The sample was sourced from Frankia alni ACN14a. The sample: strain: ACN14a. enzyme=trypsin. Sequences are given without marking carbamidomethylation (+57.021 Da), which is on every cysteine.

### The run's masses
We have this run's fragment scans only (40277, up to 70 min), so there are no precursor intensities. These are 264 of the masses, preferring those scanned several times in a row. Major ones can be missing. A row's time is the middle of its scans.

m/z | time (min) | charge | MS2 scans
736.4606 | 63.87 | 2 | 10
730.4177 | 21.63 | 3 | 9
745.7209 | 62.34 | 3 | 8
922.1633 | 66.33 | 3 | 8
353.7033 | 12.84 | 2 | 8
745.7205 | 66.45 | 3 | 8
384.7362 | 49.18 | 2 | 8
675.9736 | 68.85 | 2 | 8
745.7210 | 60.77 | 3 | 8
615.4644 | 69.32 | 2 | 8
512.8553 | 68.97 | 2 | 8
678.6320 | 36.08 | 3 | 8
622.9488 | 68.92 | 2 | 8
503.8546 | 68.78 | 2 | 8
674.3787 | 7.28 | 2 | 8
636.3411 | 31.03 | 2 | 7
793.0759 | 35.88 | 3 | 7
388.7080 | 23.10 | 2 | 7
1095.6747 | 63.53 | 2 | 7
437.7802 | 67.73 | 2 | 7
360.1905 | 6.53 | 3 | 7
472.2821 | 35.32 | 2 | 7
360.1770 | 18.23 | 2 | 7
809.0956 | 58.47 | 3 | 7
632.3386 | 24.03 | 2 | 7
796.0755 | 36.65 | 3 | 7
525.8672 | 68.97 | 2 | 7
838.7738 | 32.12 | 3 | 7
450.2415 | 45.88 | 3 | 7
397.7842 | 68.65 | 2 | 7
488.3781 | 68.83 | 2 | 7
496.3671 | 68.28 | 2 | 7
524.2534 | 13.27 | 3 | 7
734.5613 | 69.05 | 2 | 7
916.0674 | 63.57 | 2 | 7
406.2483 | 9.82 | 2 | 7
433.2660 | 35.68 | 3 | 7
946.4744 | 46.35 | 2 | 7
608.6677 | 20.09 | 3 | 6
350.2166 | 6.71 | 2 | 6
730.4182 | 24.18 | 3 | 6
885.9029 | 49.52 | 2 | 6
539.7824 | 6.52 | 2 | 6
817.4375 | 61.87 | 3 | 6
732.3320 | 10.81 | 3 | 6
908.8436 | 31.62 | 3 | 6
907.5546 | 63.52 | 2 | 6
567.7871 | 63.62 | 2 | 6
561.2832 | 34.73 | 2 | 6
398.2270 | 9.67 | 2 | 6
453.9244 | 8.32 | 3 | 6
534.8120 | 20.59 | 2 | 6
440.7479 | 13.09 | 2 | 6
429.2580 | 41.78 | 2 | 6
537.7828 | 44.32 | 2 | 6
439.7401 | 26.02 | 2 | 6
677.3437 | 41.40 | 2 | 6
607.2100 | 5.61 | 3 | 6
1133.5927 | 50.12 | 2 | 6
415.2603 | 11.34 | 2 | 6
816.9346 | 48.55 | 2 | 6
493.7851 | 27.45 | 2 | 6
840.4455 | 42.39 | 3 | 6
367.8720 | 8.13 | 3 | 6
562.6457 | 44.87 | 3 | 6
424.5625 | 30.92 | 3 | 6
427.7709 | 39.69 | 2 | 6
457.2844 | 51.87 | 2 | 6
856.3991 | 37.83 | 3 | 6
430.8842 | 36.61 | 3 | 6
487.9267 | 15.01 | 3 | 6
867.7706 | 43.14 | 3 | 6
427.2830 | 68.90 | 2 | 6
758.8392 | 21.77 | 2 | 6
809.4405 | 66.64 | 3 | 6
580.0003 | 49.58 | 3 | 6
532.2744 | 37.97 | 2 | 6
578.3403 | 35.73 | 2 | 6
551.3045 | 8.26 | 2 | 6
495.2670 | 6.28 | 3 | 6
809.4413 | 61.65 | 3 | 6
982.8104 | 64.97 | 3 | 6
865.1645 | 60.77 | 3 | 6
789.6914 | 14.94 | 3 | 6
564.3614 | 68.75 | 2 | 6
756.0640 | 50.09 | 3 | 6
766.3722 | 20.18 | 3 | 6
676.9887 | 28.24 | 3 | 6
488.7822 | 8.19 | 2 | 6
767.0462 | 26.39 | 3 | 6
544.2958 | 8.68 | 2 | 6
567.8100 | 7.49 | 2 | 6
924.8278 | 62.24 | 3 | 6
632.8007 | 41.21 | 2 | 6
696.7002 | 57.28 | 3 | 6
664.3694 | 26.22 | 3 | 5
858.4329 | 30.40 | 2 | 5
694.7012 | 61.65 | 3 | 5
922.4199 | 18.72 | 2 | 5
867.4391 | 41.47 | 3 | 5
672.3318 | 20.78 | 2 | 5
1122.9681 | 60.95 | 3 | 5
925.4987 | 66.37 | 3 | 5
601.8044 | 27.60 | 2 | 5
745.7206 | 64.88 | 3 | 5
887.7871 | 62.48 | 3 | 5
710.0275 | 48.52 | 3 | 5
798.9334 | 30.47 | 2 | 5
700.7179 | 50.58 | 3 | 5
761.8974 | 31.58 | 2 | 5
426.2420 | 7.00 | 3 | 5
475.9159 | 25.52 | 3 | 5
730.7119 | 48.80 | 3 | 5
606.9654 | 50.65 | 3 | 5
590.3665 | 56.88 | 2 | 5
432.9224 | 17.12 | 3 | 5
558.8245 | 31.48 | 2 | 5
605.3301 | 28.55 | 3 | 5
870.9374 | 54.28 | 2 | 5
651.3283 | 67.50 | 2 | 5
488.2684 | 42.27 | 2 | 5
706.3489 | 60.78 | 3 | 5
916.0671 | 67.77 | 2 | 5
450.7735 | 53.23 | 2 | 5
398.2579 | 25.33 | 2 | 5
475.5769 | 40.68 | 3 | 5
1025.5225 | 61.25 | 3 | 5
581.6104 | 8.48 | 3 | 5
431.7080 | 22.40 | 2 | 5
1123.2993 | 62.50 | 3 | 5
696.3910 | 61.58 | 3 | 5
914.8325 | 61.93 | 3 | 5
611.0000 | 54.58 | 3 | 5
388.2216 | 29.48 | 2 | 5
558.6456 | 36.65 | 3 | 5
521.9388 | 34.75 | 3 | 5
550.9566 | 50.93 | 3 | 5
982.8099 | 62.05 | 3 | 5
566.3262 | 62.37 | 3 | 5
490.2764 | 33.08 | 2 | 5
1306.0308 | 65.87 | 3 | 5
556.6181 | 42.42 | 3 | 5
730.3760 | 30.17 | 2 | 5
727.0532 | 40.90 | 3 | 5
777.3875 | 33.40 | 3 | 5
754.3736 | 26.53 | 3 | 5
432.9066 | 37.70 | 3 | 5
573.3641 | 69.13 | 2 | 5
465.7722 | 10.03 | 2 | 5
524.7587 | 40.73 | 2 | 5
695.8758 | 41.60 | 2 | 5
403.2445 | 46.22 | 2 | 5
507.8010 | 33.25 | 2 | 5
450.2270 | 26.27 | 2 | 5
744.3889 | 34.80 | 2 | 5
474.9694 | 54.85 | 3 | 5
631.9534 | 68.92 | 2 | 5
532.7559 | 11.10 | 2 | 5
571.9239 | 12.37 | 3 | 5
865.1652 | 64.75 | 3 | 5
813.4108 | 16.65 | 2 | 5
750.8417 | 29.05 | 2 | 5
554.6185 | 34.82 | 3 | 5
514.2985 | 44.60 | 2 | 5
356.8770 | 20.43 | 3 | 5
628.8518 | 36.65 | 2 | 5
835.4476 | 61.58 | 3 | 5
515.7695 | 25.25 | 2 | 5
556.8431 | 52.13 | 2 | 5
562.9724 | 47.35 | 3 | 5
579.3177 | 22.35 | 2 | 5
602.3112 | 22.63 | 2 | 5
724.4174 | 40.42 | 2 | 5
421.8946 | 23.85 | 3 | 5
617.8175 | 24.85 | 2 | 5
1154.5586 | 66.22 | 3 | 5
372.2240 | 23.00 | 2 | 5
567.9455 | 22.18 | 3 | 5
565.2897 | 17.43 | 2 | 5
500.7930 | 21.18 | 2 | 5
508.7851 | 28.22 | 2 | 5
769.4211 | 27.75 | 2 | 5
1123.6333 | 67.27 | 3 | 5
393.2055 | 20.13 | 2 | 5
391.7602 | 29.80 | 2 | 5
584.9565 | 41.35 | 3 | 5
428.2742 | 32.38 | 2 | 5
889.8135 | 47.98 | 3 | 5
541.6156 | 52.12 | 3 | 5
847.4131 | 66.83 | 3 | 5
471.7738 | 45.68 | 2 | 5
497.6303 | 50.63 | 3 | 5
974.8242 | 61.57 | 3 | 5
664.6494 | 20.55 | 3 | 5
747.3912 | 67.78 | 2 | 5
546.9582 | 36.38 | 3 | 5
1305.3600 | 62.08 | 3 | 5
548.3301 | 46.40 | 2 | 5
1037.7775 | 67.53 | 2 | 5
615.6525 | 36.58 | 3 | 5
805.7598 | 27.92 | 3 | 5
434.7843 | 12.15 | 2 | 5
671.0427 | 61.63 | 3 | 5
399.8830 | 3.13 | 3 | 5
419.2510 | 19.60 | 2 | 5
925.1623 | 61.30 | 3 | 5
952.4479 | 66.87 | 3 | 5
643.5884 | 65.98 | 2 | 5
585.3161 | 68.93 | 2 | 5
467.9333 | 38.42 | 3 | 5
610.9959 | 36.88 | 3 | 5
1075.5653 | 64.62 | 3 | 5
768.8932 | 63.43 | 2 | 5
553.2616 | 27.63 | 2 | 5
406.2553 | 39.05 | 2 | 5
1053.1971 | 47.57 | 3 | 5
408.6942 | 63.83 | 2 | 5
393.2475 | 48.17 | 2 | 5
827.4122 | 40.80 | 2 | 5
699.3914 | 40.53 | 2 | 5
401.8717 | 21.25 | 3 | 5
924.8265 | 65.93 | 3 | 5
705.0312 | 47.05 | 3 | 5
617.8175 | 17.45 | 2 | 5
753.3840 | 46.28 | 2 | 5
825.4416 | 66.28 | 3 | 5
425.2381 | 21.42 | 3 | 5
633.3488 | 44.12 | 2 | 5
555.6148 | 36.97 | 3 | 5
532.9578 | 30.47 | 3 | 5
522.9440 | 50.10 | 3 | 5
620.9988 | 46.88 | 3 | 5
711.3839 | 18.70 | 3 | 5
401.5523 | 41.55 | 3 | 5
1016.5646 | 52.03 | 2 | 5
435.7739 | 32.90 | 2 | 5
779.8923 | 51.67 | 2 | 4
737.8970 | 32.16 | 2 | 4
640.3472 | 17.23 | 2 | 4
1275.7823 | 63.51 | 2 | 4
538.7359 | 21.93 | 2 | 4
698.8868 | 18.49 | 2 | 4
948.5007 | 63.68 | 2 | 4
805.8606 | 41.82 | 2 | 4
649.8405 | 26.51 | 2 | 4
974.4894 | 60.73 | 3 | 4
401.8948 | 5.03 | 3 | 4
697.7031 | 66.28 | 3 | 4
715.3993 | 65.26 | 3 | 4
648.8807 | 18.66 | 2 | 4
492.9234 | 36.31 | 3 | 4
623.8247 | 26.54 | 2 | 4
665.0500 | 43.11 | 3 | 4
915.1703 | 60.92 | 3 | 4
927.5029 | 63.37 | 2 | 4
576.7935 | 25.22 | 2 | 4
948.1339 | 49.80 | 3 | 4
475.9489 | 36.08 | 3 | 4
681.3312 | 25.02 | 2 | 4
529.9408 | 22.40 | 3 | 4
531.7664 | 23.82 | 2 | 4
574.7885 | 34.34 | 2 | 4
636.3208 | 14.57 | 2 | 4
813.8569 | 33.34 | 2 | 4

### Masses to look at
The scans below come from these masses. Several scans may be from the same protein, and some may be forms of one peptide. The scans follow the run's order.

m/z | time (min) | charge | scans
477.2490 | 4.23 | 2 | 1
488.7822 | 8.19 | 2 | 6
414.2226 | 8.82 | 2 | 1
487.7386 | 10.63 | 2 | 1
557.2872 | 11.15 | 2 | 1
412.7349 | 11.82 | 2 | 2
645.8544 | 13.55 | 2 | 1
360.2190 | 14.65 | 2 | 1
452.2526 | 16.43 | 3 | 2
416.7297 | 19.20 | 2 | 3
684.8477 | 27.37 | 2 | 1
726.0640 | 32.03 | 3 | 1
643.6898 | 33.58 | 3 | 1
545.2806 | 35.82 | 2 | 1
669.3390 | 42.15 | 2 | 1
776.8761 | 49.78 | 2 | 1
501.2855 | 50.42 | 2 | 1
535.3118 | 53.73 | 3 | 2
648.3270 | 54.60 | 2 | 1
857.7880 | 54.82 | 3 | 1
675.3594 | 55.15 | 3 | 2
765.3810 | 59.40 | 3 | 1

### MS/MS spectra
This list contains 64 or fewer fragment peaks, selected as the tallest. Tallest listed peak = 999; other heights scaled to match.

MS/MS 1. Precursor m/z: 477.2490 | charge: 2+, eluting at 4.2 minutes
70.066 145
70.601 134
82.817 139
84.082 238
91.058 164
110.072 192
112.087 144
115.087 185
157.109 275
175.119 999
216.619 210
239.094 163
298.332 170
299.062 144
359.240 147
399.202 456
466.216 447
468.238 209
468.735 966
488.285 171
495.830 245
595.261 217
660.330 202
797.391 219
Fragment ions: 110.07 -> imm H; 112.09 -> imm R-NH3; 157.11 -> y1-H2O; 175.12 -> y1; 359.24 -> y3; 399.20 -> y7^2+; 466.22 -> b4; 468.74 -> precursor-NH3^2+; 488.29 -> y4; 595.26 -> b5; 660.33 -> y6; 797.39 -> y7
Shortlist:
1. RHGDEIAR | 99%
Protein: Aldehyde dehydrogenase (FRAAL4279, Q0RHV2)

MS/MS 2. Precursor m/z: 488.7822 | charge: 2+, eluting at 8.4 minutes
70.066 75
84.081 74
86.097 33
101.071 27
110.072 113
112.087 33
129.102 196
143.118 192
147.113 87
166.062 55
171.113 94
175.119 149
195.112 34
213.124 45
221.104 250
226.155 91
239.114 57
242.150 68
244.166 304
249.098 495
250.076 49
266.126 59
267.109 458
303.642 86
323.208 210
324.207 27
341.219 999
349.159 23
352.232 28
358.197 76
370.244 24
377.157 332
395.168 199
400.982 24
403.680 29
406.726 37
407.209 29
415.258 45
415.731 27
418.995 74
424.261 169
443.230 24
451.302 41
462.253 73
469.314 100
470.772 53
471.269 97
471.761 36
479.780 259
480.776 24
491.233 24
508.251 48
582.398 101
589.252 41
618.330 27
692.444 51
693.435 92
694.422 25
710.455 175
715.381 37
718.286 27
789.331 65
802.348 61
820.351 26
Fragment ions: 70.07 -> imm P; 84.08 -> imm K-NH3; 86.10 -> imm L/I; 101.07 -> imm Q; 110.07 -> imm H; 129.10 -> y1-H2O; 147.11 -> y1; 195.11 -> PP internal; 226.16 -> y2-H2O; 239.11 -> a2; 242.15 -> QL internal; 244.17 -> y2; 249.10 -> b2-H2O; 266.13 -> HQ internal; 267.11 -> b2; 323.21 -> y3-H2O; 341.22 -> y3; 358.20 -> b6-H2O^2+; 370.24 -> QLK internal; 377.16 -> b3-H2O; 395.17 -> b3; 406.73 -> b7-H2O^2+; 415.73 -> b7^2+; 424.26 -> y7^2+; 451.30 -> y4-H2O; 469.31 -> y4; 479.78 -> precursor-H2O^2+; 508.25 -> b4; 582.40 -> y5; 618.33 -> b5-H2O; 693.44 -> y6-NH3; 710.46 -> y6
Shortlist:
1. EHQLKPPK | 99%
Protein: Proteasome-associated ATPase (arc, Q0RLU1)

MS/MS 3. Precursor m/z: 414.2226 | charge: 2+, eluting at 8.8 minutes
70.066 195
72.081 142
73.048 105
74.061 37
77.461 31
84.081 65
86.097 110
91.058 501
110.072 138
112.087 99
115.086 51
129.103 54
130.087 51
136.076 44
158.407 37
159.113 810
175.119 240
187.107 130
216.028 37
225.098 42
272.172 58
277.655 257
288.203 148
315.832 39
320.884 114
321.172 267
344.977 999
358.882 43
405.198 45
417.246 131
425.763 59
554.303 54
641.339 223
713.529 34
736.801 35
Fragment ions: 72.08 -> imm V; 86.10 -> imm L/I; 110.07 -> imm H; 112.09 -> imm R-NH3; 159.11 -> a2; 175.12 -> y1; 187.11 -> b2; 225.10 -> SH internal; 277.66 -> y4^2+; 288.20 -> y2; 321.17 -> y5^2+; 417.25 -> y3; 554.30 -> y4; 641.34 -> y5
Shortlist:
1. SVSHELR | 99%
Protein: histidine kinase (FRAAL1279, Q0RR81)

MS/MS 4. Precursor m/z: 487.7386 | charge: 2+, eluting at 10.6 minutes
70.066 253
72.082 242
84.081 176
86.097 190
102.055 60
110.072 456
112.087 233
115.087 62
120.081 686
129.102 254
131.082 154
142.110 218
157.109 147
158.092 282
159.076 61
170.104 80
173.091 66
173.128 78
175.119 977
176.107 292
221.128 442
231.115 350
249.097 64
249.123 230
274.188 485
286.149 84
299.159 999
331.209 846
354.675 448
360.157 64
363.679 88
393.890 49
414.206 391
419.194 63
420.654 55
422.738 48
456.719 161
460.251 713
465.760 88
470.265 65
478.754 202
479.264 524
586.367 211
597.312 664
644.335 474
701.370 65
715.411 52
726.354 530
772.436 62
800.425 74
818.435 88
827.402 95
Fragment ions: 72.08 -> imm V; 102.06 -> imm E; 110.07 -> imm H; 112.09 -> imm R-NH3; 120.08 -> imm F; 157.11 -> y1-H2O; 158.09 -> y1-NH3; 175.12 -> y1; 221.13 -> a2; 231.12 -> b2-H2O; 249.12 -> b2; 274.19 -> y2; 299.16 -> y5^2+; 354.68 -> y6-H2O^2+; 360.16 -> b3-H2O; 363.68 -> y6^2+; 414.21 -> y7^2+; 460.25 -> y4; 597.31 -> y5; 726.35 -> y6; 827.40 -> y7
Shortlist:
1. FTEHGEVR | 99%
Protein: histidine kinase (FRAAL1279, Q0RR81)

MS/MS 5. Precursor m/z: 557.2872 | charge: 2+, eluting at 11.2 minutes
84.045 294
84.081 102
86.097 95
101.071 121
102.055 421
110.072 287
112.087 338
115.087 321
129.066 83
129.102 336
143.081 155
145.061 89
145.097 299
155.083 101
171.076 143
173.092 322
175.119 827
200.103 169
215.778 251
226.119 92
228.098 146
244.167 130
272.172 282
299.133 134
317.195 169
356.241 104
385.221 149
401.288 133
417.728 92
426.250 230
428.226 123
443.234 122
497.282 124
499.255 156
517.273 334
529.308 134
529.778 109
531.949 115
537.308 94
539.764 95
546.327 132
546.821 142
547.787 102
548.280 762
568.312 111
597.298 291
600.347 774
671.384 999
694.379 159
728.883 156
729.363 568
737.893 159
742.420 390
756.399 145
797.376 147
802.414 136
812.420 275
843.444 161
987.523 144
Fragment ions: 84.05 -> imm E-H2O; 102.06 -> imm E; 112.09 -> imm R-NH3; 175.12 -> y1; 317.20 -> y3; 385.22 -> b3; 428.23 -> y4-H2O; 443.23 -> y8^2+; 499.26 -> y5-H2O; 517.27 -> y5; 548.28 -> precursor-H2O^2+; 597.30 -> b5; 729.36 -> y7; 797.38 -> b7
Shortlist:
1. VERPDAEAAR | 98%
Protein: Proteasome-associated ATPase (arc, Q0RLU1)

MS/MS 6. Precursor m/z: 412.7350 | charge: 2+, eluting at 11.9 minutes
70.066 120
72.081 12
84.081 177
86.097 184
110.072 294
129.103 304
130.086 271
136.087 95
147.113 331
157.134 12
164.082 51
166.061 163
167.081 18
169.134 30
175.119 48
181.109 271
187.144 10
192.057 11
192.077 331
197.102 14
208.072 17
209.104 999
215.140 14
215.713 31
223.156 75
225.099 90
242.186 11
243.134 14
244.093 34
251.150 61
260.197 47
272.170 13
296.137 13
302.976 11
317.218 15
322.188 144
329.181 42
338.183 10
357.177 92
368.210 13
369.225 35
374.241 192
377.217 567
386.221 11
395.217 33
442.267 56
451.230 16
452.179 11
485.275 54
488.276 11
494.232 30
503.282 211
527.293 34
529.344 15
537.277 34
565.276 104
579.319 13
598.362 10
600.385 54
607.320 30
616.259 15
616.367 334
Fragment ions: 84.08 -> imm K-NH3; 86.10 -> imm L/I; 110.07 -> imm H; 129.10 -> y1-H2O; 130.09 -> y1-NH3; 147.11 -> y1; 181.11 -> a2; 209.10 -> b2; 215.14 -> IE-CO internal; 223.16 -> HI-CO internal; 242.19 -> y2-H2O; 243.13 -> IE internal; 244.09 -> EGG internal; 251.15 -> HI internal; 260.20 -> y2; 317.22 -> y3; 322.19 -> b3; 357.18 -> IEGG internal; 368.21 -> y7-H2O^2+; 374.24 -> y4; 377.22 -> y7^2+; 451.23 -> b4; 485.28 -> y5-H2O; 503.28 -> y5; 537.28 -> a6; 565.28 -> b6; 598.36 -> y6-H2O; 616.37 -> y6
Shortlist:
1. AHIEGGLK | 99%
Protein: Proteasome-associated ATPase (arc, Q0RLU1)

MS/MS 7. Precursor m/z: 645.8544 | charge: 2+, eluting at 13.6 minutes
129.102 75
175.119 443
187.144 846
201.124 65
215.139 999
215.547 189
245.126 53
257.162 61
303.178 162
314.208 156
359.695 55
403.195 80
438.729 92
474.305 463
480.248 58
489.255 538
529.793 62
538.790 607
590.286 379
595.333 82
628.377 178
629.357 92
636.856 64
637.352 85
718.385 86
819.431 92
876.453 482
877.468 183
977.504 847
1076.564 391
Fragment ions: 175.12 -> y1; 187.14 -> a2; 201.12 -> VT internal; 215.14 -> b2; 303.18 -> y3; 314.21 -> b3; 359.70 -> y7^2+; 438.73 -> y9^2+; 480.25 -> y10-H2O^2+; 489.26 -> y10^2+; 529.79 -> y11-H2O^2+; 538.79 -> y11^2+; 590.29 -> y6; 595.33 -> y12^2+; 636.86 -> precursor-H2O^2+; 637.35 -> precursor-NH3^2+; 718.39 -> y7; 819.43 -> y8; 876.45 -> y9; 977.50 -> y10; 1076.56 -> y11
Shortlist:
1. TLVTGTKGTEAGR | 99%
Protein: Proteasome-associated ATPase (arc, Q0RLU1)

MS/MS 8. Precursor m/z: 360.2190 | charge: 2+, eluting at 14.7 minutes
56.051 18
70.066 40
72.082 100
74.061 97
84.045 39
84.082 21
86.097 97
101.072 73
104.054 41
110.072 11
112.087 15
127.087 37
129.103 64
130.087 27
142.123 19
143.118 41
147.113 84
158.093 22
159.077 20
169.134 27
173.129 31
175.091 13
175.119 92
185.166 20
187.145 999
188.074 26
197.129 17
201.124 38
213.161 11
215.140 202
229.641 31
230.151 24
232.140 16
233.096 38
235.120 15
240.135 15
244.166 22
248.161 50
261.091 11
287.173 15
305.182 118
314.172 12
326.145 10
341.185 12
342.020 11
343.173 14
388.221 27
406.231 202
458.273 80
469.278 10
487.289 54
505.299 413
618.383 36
Against scan 7, the neutral mass is about 571.27 Da lighter. The peaks in common include scan 7's b2. Moved by the same mass: scan 7's y7 to 147.11 (y1 here), y8 to 248.16 (y2 here), y9 to 305.18 (y3 here), y10 to 406.23 (y4 here), y11 to 505.30 (y5 here).
Fragment ions: 72.08 -> imm V; 74.06 -> a1; 84.08 -> imm K-NH3; 86.10 -> imm L/I; 129.10 -> y1-H2O; 130.09 -> y1-NH3; 147.11 -> y1; 159.08 -> TG internal; 173.13 -> VT-CO internal; 185.17 -> LV-CO internal; 187.15 -> a2; 197.13 -> b2-H2O; 201.12 -> VT internal; 213.16 -> LV internal; 215.14 -> b2; 230.15 -> y2-H2O; 248.16 -> y2; 287.17 -> y3-H2O; 305.18 -> y3; 388.22 -> y4-H2O; 406.23 -> y4; 487.29 -> y5-H2O; 505.30 -> y5; 618.38 -> y6
Shortlist:
1. TLVTGTK | 99%
Protein: Proteasome-associated ATPase (arc, Q0RLU1)

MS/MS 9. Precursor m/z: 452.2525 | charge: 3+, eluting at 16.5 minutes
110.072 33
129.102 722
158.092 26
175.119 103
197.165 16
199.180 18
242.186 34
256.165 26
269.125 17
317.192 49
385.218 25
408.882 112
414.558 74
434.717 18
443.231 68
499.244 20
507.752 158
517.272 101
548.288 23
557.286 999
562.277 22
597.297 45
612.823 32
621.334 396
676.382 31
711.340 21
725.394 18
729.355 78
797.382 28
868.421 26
Against scan 5, the neutral mass is about 241.18 Da heavier. Recurring here: scan 5's y1, y3, y5, y7 and y8^2+.
Fragment ions: 158.09 -> y1-NH3; 175.12 -> y1; 242.19 -> b2; 317.19 -> y3; 385.22 -> VER internal; 414.56 -> y11^3+; 434.72 -> y8-NH3^2+; 443.23 -> y8^2+; 499.24 -> y9-NH3^2+; 507.75 -> y9^2+; 517.27 -> y5; 557.29 -> y10^2+; 612.82 -> y11-NH3^2+; 621.33 -> y11^2+; 711.34 -> y7-H2O; 729.36 -> y7; 868.42 -> y8-NH3
Shortlist:
1. IKVERPDAEAAR | 99%
Protein: Proteasome-associated ATPase (arc, Q0RLU1)

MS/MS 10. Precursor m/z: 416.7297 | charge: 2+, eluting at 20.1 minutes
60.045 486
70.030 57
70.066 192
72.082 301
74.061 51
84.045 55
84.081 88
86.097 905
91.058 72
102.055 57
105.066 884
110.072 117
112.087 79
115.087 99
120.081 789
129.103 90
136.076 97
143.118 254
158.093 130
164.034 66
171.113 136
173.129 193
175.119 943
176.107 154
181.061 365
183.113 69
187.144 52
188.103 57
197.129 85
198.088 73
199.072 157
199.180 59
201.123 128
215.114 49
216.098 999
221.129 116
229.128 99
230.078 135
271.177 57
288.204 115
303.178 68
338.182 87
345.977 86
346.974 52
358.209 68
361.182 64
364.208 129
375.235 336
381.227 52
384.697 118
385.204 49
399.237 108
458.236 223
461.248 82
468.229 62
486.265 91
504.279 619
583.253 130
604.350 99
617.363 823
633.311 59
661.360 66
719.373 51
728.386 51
Fragment ions: 60.05 -> a1; 84.05 -> imm E-H2O; 86.10 -> imm L/I; 102.06 -> imm E; 112.09 -> imm R-NH3; 158.09 -> y1-NH3; 173.13 -> SI-CO internal; 175.12 -> y1; 183.11 -> SI-H2O internal; 188.10 -> a2; 198.09 -> b2-H2O; 199.07 -> b2-NH3; 201.12 -> SI internal; 216.10 -> b2; 271.18 -> y2-NH3; 288.20 -> y2; 358.21 -> y3-NH3; 364.21 -> y6-H2O^2+; 375.24 -> y3; 486.27 -> y4-H2O; 504.28 -> y4; 617.36 -> y5
Shortlist:
1. SQIESIR | 99%
Protein: Proteasome-associated ATPase (arc, Q0RLU1)

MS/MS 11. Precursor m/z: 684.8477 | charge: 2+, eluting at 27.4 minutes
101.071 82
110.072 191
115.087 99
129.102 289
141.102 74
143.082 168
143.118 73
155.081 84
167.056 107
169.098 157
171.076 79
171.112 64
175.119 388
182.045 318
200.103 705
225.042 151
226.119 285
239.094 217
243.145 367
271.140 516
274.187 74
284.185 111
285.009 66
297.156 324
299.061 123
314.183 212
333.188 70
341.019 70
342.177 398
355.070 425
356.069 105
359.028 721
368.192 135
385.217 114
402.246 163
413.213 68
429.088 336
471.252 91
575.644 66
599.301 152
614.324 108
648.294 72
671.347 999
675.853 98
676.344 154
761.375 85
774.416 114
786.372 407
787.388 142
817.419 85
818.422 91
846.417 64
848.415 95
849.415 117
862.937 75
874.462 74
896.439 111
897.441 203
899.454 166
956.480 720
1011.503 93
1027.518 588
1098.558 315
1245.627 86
Fragment ions: 101.07 -> imm Q; 115.09 -> a2; 143.08 -> b2; 143.12 -> GL-CO internal; 155.08 -> GP internal; 171.11 -> GL internal; 175.12 -> y1; 200.10 -> b3; 243.15 -> a4; 271.14 -> b4; 274.19 -> y2; 314.18 -> a5; 342.18 -> b5; 385.22 -> y3-NH3; 402.25 -> y3; 413.21 -> b6; 614.32 -> y5; 671.35 -> y6; 786.37 -> y7; 899.45 -> y8; 956.48 -> y9; 1027.52 -> y10; 1098.56 -> y11
Shortlist:
1. AAGAAAGLDGPDQVR | 99%
Protein: histidine kinase (FRAAL1279, Q0RR81)

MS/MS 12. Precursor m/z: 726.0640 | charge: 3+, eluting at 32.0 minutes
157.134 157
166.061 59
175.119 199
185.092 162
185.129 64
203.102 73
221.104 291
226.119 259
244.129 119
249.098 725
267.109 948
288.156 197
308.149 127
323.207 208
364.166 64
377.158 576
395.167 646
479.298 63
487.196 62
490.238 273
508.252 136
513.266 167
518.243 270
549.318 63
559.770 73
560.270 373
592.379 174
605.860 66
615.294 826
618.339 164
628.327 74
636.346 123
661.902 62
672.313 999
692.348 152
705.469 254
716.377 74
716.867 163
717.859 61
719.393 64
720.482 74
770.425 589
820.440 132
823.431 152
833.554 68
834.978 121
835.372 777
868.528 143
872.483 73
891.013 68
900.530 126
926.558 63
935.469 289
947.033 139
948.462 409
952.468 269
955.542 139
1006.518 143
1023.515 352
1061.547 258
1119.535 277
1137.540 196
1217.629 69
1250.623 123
Fragment ions: 249.10 -> b2-H2O; 267.11 -> b2; 308.15 -> y6^2+; 323.21 -> KPP internal; 364.17 -> y3; 377.16 -> b3-H2O; 395.17 -> b3; 479.30 -> PPKGV internal; 490.24 -> b4-H2O; 508.25 -> b4; 518.24 -> y5; 592.38 -> PPKGVL internal; 615.29 -> y6; 618.34 -> b5-H2O; 636.35 -> b5; 661.90 -> b12-H2O^2+; 672.31 -> y7; 716.38 -> b6-NH3; 770.43 -> y15^2+; 835.37 -> y8; 891.01 -> y17^2+; 948.46 -> y9; 1006.52 -> b19-NH3^2+; 1061.55 -> y10; 1217.63 -> y12
Shortlist:
1. EHQLKPPKGVLLYGPPGCGK at M+1 | 99%
Protein: Proteasome-associated ATPase (arc, Q0RLU1)

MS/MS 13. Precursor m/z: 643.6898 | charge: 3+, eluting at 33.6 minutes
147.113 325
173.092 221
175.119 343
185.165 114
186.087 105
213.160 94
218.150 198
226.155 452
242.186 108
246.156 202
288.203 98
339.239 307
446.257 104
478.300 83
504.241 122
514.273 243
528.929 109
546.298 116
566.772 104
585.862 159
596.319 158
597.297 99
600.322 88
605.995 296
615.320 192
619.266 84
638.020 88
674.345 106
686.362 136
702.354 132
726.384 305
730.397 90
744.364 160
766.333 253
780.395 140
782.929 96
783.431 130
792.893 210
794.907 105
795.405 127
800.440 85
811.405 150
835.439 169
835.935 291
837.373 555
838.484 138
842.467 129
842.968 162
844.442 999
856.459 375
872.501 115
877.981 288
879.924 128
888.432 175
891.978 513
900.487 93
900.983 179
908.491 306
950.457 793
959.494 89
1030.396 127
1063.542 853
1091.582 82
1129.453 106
Compared with scan 9, this peptide measures about 574.31 Da heavier. Shared peaks include scan 9's b2. Shifted by that mass, divided by the ion's charge: that scan's y5 to 1091.58 (y10 here), y9^2+ to 794.91 (y14^2+ here), y10^2+ to 844.44 (y15^2+ here), y11^2+ to 908.49 (y16^2+ here), y11^3+ to 606.00 (y16^3+ here).
Fragment ions: 147.11 -> y1; 218.15 -> y2; 242.19 -> b2; 446.26 -> y8^2+; 478.30 -> y4; 546.30 -> y10^2+; 606.00 -> y16^3+; 638.02 -> precursor-NH3^3+; 726.38 -> b13^2+; 782.93 -> b14^2+; 783.43 -> b14^2+ 13C; 794.91 -> y14^2+; 795.41 -> y14^2+ 13C; 835.44 -> y15-H2O^2+; 835.94 -> y15-NH3^2+; 838.48 -> b7; 844.44 -> y15^2+; 856.46 -> b15^2+; 891.98 -> b16^2+; 908.49 -> y16^2+; 1091.58 -> y10
Shortlist:
1. IKVERPDAEAARDIFAK | 99%
Protein: Proteasome-associated ATPase (arc, Q0RLU1)

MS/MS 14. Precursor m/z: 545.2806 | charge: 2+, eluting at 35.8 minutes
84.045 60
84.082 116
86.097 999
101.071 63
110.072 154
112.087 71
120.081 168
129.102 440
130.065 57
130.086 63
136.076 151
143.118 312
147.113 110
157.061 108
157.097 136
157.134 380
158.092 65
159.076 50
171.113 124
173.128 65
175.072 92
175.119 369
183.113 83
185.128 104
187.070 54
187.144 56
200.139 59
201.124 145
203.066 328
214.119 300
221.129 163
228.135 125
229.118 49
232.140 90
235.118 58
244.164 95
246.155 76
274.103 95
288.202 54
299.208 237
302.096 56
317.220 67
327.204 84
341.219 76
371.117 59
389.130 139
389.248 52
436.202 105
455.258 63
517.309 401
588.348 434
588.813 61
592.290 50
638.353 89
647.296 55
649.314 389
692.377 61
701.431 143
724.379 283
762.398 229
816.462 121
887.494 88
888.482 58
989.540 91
Fragment ions: 86.10 -> imm L/I; 112.09 -> imm R-NH3; 158.09 -> y1-NH3; 175.07 -> a2; 175.12 -> y1; 203.07 -> b2; 246.16 -> y2; 274.10 -> b3; 302.10 -> DAD internal; 371.12 -> b4-H2O; 389.13 -> b4; 517.31 -> y5; 588.35 -> y6; 701.43 -> y7; 816.46 -> y8; 887.49 -> y9
Shortlist:
1. SDADLAGLTAR | 99%
Protein: Glutamate 5-kinase (proB, Q0RPF5)

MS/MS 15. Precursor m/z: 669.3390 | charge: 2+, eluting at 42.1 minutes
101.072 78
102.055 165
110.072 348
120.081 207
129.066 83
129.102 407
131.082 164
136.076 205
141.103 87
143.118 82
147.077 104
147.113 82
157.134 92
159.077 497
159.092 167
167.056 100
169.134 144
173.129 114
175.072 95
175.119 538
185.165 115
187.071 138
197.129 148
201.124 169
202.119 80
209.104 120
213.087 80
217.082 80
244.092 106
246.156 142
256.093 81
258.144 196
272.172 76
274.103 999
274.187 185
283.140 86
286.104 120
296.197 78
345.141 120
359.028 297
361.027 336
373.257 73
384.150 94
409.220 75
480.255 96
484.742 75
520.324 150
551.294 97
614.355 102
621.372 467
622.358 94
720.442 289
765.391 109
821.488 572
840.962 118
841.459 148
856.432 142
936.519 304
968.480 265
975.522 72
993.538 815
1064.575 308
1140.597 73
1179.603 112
Fragment ions: 101.07 -> AG-CO internal; 120.08 -> imm F; 129.07 -> AG internal; 131.08 -> a2; 159.08 -> b2; 173.13 -> TV-CO internal; 175.12 -> y1; 187.07 -> DA internal; 201.12 -> TV internal; 217.08 -> DT internal; 244.09 -> GDA internal; 256.09 -> b3-H2O; 274.10 -> b3; 274.19 -> y2; 345.14 -> b4; 373.26 -> y3; 384.15 -> b5-H2O; 520.32 -> y4; 621.37 -> y5; 720.44 -> y6; 821.49 -> y7; 936.52 -> y8; 975.52 -> y9-H2O; 993.54 -> y9; 1064.58 -> y10; 1179.60 -> y11
Shortlist:
1. TGDAGDTVTFVVR | 99%
Protein: histidine kinase (FRAAL1279, Q0RR81)

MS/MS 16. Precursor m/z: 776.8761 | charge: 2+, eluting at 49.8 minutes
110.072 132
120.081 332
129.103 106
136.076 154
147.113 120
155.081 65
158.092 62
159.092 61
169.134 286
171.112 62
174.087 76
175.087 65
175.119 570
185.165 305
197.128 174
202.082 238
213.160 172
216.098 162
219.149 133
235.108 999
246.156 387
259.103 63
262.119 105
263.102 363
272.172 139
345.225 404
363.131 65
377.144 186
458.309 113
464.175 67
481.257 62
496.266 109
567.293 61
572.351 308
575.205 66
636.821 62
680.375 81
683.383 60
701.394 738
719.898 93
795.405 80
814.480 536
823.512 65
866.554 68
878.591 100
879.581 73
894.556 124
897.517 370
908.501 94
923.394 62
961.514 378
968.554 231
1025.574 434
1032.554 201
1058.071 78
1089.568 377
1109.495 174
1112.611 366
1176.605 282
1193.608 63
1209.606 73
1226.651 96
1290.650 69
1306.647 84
Fragment ions: 120.08 -> imm F; 158.09 -> y1-NH3; 171.11 -> VA internal; 174.09 -> NS-CO internal; 175.12 -> y1; 185.17 -> IV-CO internal; 202.08 -> NS internal; 213.16 -> IV internal; 216.10 -> SGA internal; 235.11 -> a2; 246.16 -> y2; 259.10 -> NSG internal; 262.12 -> FN internal; 263.10 -> b2; 345.23 -> y3; 363.13 -> SGAM[Oxidation] internal; 377.14 -> b3; 458.31 -> y4; 464.18 -> b4; 481.26 -> y8^2+; 572.35 -> y5; 575.21 -> b6-NH3; 636.82 -> y12-H2O^2+; 683.38 -> y6-H2O; 701.39 -> y6; 814.48 -> y7; 897.52 -> y8-CH4SO; 961.51 -> y8; 968.55 -> y9-CH4SO; 1025.57 -> y10-CH4SO; 1032.55 -> y9; 1089.57 -> y10; 1112.61 -> y11-CH4SO; 1176.61 -> y11; 1226.65 -> y12-CH4SO; 1290.65 -> y12
Shortlist:
1. DFNSGAM[Oxidation]IENIVAR | 99%
Protein: Proteasome-associated ATPase (arc, Q0RLU1)

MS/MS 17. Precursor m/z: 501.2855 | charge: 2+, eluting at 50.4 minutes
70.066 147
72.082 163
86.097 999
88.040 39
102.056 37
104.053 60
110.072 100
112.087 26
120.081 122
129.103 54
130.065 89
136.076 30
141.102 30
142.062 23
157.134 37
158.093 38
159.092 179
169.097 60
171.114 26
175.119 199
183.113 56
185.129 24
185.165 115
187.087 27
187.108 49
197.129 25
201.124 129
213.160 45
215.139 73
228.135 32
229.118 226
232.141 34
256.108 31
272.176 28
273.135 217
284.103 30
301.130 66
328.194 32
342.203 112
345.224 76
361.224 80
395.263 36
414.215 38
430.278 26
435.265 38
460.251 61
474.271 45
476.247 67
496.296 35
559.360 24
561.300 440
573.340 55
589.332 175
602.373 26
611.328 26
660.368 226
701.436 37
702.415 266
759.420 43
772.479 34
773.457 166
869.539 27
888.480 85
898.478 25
Fragment ions: 72.08 -> imm V; 86.10 -> imm L/I; 88.04 -> imm D; 102.06 -> imm E; 112.09 -> imm R-NH3; 158.09 -> y1-NH3; 169.10 -> VS-H2O internal; 171.11 -> LG internal; 175.12 -> y1; 185.17 -> LV-CO internal; 187.11 -> VS internal; 201.12 -> a2; 213.16 -> LV internal; 229.12 -> b2; 232.14 -> y2; 342.20 -> b3; 345.22 -> y3; 474.27 -> y4; 561.30 -> y5; 660.37 -> y6; 773.46 -> y7; 888.48 -> y8
Shortlist:
1. LDLVSELGR | 99%
Protein: histidine kinase (FRAAL1279, Q0RR81)

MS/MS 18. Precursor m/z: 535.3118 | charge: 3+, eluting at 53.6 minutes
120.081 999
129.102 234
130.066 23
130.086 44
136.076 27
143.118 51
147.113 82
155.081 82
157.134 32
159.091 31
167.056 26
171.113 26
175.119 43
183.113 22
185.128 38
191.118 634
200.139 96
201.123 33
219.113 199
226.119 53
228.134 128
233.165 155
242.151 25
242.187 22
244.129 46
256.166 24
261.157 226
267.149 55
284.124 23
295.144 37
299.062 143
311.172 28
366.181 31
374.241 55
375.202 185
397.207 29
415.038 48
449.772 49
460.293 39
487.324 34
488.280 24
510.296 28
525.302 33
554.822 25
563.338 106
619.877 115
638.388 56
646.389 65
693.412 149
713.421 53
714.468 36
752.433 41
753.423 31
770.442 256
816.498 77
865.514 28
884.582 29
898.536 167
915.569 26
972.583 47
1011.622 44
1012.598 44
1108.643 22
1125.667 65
Fragment ions: 120.08 -> imm F; 129.10 -> y1-H2O; 130.09 -> y1-NH3; 147.11 -> y1; 155.08 -> GP internal; 191.12 -> a2; 200.14 -> LN-CO internal; 219.11 -> b2; 228.13 -> LN internal; 242.19 -> IK internal; 244.13 -> y2-NH3; 261.16 -> y2; 267.15 -> FF-CO internal; 284.12 -> GPE internal; 295.14 -> FF internal; 366.18 -> b3; 374.24 -> y3; 375.20 -> FLN internal; 397.21 -> GPEL internal; 449.77 -> y8^2+; 487.32 -> y4; 554.82 -> y10-NH3^2+; 563.34 -> y10^2+; 619.88 -> y11^2+; 693.41 -> y12^2+; 713.42 -> y6; 752.43 -> y7-H2O; 770.44 -> y7; 898.54 -> y8; 1011.62 -> y9; 1108.64 -> y10-NH3; 1125.67 -> y10
Shortlist:
1. AFFLNIKGPELLNK | 99%
Protein: Proteasome-associated ATPase (arc, Q0RLU1)

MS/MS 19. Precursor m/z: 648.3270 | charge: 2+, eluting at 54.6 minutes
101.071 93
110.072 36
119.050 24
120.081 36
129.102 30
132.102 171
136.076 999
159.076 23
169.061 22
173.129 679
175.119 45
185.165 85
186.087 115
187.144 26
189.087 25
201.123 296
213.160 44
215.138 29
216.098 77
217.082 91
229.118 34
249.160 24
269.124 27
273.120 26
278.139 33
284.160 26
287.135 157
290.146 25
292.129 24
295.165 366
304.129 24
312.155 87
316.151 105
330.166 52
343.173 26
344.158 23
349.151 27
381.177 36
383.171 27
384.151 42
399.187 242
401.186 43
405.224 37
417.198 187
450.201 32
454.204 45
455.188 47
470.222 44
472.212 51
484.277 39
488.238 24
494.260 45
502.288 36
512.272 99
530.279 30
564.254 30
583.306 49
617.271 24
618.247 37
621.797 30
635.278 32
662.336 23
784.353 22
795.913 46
Fragment ions: 101.07 -> imm Q; 132.10 -> y1; 136.08 -> imm Y; 159.08 -> TG internal; 173.13 -> a2; 186.09 -> AN internal; 187.14 -> TI-CO internal; 189.09 -> DT-CO internal; 201.12 -> b2; 215.14 -> TI internal; 216.10 -> NT internal; 217.08 -> DT internal; 229.12 -> ID internal; 269.12 -> ANT-H2O internal; 273.12 -> NTG internal; 287.14 -> ANT internal; 292.13 -> QY internal; 295.17 -> y2; 312.16 -> IDT-H2O internal; 316.15 -> b3; 330.17 -> IDT internal; 344.16 -> ANTG internal; 349.15 -> GQY internal; 399.19 -> b4-H2O; 417.20 -> b4; 450.20 -> TGQY internal; 502.29 -> a5; 512.27 -> b5-H2O; 530.28 -> b5; 583.31 -> b6-H2O
Shortlist:
1. SIDTIANTGQYL | 99%
Protein: Proteasome-associated ATPase (arc, Q0RLU1)

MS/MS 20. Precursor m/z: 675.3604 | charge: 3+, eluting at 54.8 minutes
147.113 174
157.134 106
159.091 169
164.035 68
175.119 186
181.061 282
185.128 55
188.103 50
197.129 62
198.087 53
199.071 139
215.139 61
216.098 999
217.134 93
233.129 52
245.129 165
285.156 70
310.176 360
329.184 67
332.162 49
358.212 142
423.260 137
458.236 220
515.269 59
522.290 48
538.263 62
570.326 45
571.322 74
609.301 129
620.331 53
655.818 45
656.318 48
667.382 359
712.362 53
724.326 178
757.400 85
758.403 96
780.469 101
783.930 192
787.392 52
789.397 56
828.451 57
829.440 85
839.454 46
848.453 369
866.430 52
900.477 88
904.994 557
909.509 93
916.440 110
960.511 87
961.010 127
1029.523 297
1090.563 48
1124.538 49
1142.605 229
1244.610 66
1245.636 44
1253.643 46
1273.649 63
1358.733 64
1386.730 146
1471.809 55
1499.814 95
Fragment ions: 147.11 -> y1; 188.10 -> a2; 198.09 -> b2-H2O; 199.07 -> b2-NH3; 216.10 -> b2; 217.13 -> PF-CO internal; 245.13 -> PF internal; 310.18 -> y2; 329.18 -> b3; 358.21 -> LPF internal; 423.26 -> y3; 458.24 -> RDSV internal; 570.33 -> y4; 667.38 -> y5; 780.47 -> y6; 783.93 -> y13^2+; 839.45 -> y14-H2O^2+; 848.45 -> y14^2+; 904.99 -> y15^2+; 909.51 -> y7; 960.51 -> y16-NH3^2+; 961.01 -> y16-NH3^2+ 13C; 1244.61 -> b11
Shortlist:
1. SQIESIRDSVELPFLYK | 99%
Protein: Proteasome-associated ATPase (arc, Q0RLU1)

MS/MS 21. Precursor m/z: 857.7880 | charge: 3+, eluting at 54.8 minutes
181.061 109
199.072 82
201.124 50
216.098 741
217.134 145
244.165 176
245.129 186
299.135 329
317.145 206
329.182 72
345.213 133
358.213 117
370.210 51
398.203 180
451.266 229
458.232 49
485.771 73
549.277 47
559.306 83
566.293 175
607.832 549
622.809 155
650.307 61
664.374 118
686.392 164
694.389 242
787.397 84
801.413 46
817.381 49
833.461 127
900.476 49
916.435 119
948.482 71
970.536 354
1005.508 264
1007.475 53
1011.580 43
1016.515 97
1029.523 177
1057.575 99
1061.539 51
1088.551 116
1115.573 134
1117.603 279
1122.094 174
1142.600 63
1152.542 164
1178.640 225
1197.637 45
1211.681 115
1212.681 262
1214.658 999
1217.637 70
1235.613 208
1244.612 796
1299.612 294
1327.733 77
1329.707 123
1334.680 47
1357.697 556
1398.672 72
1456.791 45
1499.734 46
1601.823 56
Relative to scan 20, this peptide measures about 547.28 Da heavier. Recurring here: scan 20's b2, b3 and b11. Shifted by that mass: scan 20's y1 to 694.39 (y5 here), y3 to 970.54 (y7 here), y4 to 1117.60 (y8 here), y5 to 1214.66 (y9 here), y6 to 1327.73 (y10 here).
Fragment ions: 199.07 -> b2-NH3; 201.12 -> SI internal; 216.10 -> b2; 217.13 -> PF-CO internal; 245.13 -> PF internal; 329.18 -> b3; 358.21 -> LPF internal; 451.27 -> y3; 485.77 -> y7^2+; 559.31 -> y8^2+; 566.29 -> y4; 607.83 -> y9^2+; 622.81 -> b11^2+; 664.37 -> y10^2+; 694.39 -> y5; 801.41 -> b14^2+; 970.54 -> y7; 1057.58 -> y17^2+; 1115.57 -> b10; 1117.60 -> y8; 1122.09 -> y18^2+; 1178.64 -> y19^2+; 1197.64 -> y9-NH3; 1214.66 -> y9; 1244.61 -> b11; 1327.73 -> y10; 1329.71 -> a12; 1357.70 -> b12; 1456.79 -> y11; 1601.82 -> b14
Shortlist:
1. SQIESIRDSVELPFLYKDLYR | 99%
Protein: Proteasome-associated ATPase (arc, Q0RLU1)
Likely co-fragmented peptide: SQTVFMGDFPLM[Oxidation]TPK/2 at m/z 857.91, with 244.17 -> y2; 317.15 -> b3; 345.21 -> y3; 1152.54 -> y10; 1299.61 -> y11; 1398.67 -> y12; 1499.73 -> y13

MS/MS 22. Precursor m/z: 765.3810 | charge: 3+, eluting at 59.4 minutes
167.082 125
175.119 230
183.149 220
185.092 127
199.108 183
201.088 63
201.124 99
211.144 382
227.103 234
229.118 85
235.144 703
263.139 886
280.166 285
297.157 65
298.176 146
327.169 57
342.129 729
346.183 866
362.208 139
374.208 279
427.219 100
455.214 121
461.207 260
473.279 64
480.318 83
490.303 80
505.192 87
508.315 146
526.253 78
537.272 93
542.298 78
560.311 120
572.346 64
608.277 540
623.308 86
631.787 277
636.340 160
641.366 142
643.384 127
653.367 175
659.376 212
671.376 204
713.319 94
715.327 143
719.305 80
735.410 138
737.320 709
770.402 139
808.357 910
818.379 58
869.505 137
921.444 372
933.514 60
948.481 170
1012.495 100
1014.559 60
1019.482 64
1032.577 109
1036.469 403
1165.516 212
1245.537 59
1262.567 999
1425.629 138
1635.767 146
Fragment ions: 167.08 -> PS-H2O internal; 175.12 -> y1; 183.15 -> LP-CO internal; 185.09 -> PS internal; 199.11 -> PE-CO internal; 201.09 -> AE internal; 201.12 -> SL internal; 211.14 -> LP internal; 227.10 -> PE internal; 229.12 -> DL internal; 235.14 -> a2; 263.14 -> b2; 280.17 -> PSL-H2O internal; 298.18 -> PSL internal; 342.13 -> PED internal; 346.18 -> y3; 362.21 -> b3; 374.21 -> PLY internal; 455.21 -> PEDL internal; 461.21 -> y4; 505.19 -> YPED internal; 508.32 -> PSLPL internal; 526.25 -> PEDLA internal; 608.28 -> y5; 631.79 -> y11^2+; 641.37 -> b6-H2O; 659.38 -> b6; 671.38 -> PSLPLY internal; 713.32 -> y12^2+; 715.33 -> PLYPED internal; 719.31 -> y6-H2O; 737.32 -> y6; 808.36 -> y7; 818.38 -> y14^2+; 869.51 -> b8; 921.44 -> y8; 1014.56 -> b9-H2O; 1032.58 -> b9; 1036.47 -> y9; 1165.52 -> y10; 1245.54 -> y11-NH3; 1262.57 -> y11; 1425.63 -> y12; 1635.77 -> y14
Shortlist:
1. YVVPSLPLYPEDLAEFDGNR | 99%
Protein: Proteasome-associated ATPase (arc, Q0RLU1)

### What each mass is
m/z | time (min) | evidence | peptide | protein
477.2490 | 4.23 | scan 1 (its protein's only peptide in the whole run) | RHGDEIAR | Aldehyde dehydrogenase (Q0RHV2) (rests on one peptide)
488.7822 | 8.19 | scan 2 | EHQLKPPK | arc
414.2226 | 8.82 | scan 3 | SVSHELR | histidine kinase (Q0RR81)
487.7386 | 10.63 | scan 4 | FTEHGEVR | histidine kinase (Q0RR81)
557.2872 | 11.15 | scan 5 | VERPDAEAAR | arc
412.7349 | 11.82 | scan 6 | AHIEGGLK | arc
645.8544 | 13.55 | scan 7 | TLVTGTKGTEAGR | arc
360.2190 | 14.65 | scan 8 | TLVTGTK | arc
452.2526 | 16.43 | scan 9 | IKVERPDAEAAR | arc
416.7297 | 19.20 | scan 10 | SQIESIR | arc
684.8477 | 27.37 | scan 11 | AAGAAAGLDGPDQVR | histidine kinase (Q0RR81)
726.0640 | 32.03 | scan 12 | EHQLKPPKGVLLYGPPGCGK at M+1 | arc
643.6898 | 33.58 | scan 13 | IKVERPDAEAARDIFAK | arc
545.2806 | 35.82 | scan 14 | SDADLAGLTAR | proB
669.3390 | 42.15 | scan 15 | TGDAGDTVTFVVR | histidine kinase (Q0RR81)
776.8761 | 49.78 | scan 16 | DFNSGAM[Oxidation]IENIVAR | arc
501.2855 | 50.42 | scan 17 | LDLVSELGR | histidine kinase (Q0RR81)
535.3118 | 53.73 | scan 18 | AFFLNIKGPELLNK | arc
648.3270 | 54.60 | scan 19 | SIDTIANTGQYL | arc
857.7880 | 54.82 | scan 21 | SQIESIRDSVELPFLYKDLYR | arc
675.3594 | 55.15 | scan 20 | SQIESIRDSVELPFLYK | arc
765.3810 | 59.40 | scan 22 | YVVPSLPLYPEDLAEFDGNR | arc

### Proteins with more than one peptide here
- Scans 2, 5, 6, 7, 8, 9, 10, 12, 13, 16, 18, 19, 20, 21 and 22: 15 peptides of Proteasome-associated ATPase (arc, Q0RLU1). These scans cover residues 252-292, 318-331, 426-462, 503-516, 524-531 and 577-601 of its 601 residues.
- Scans 3, 4, 11, 15 and 17: 5 peptides of histidine kinase (FRAAL1279, Q0RR81). These scans cover residues 33-47, 250-256, 376-383, 389-401 and 451-459 of its 618 residues.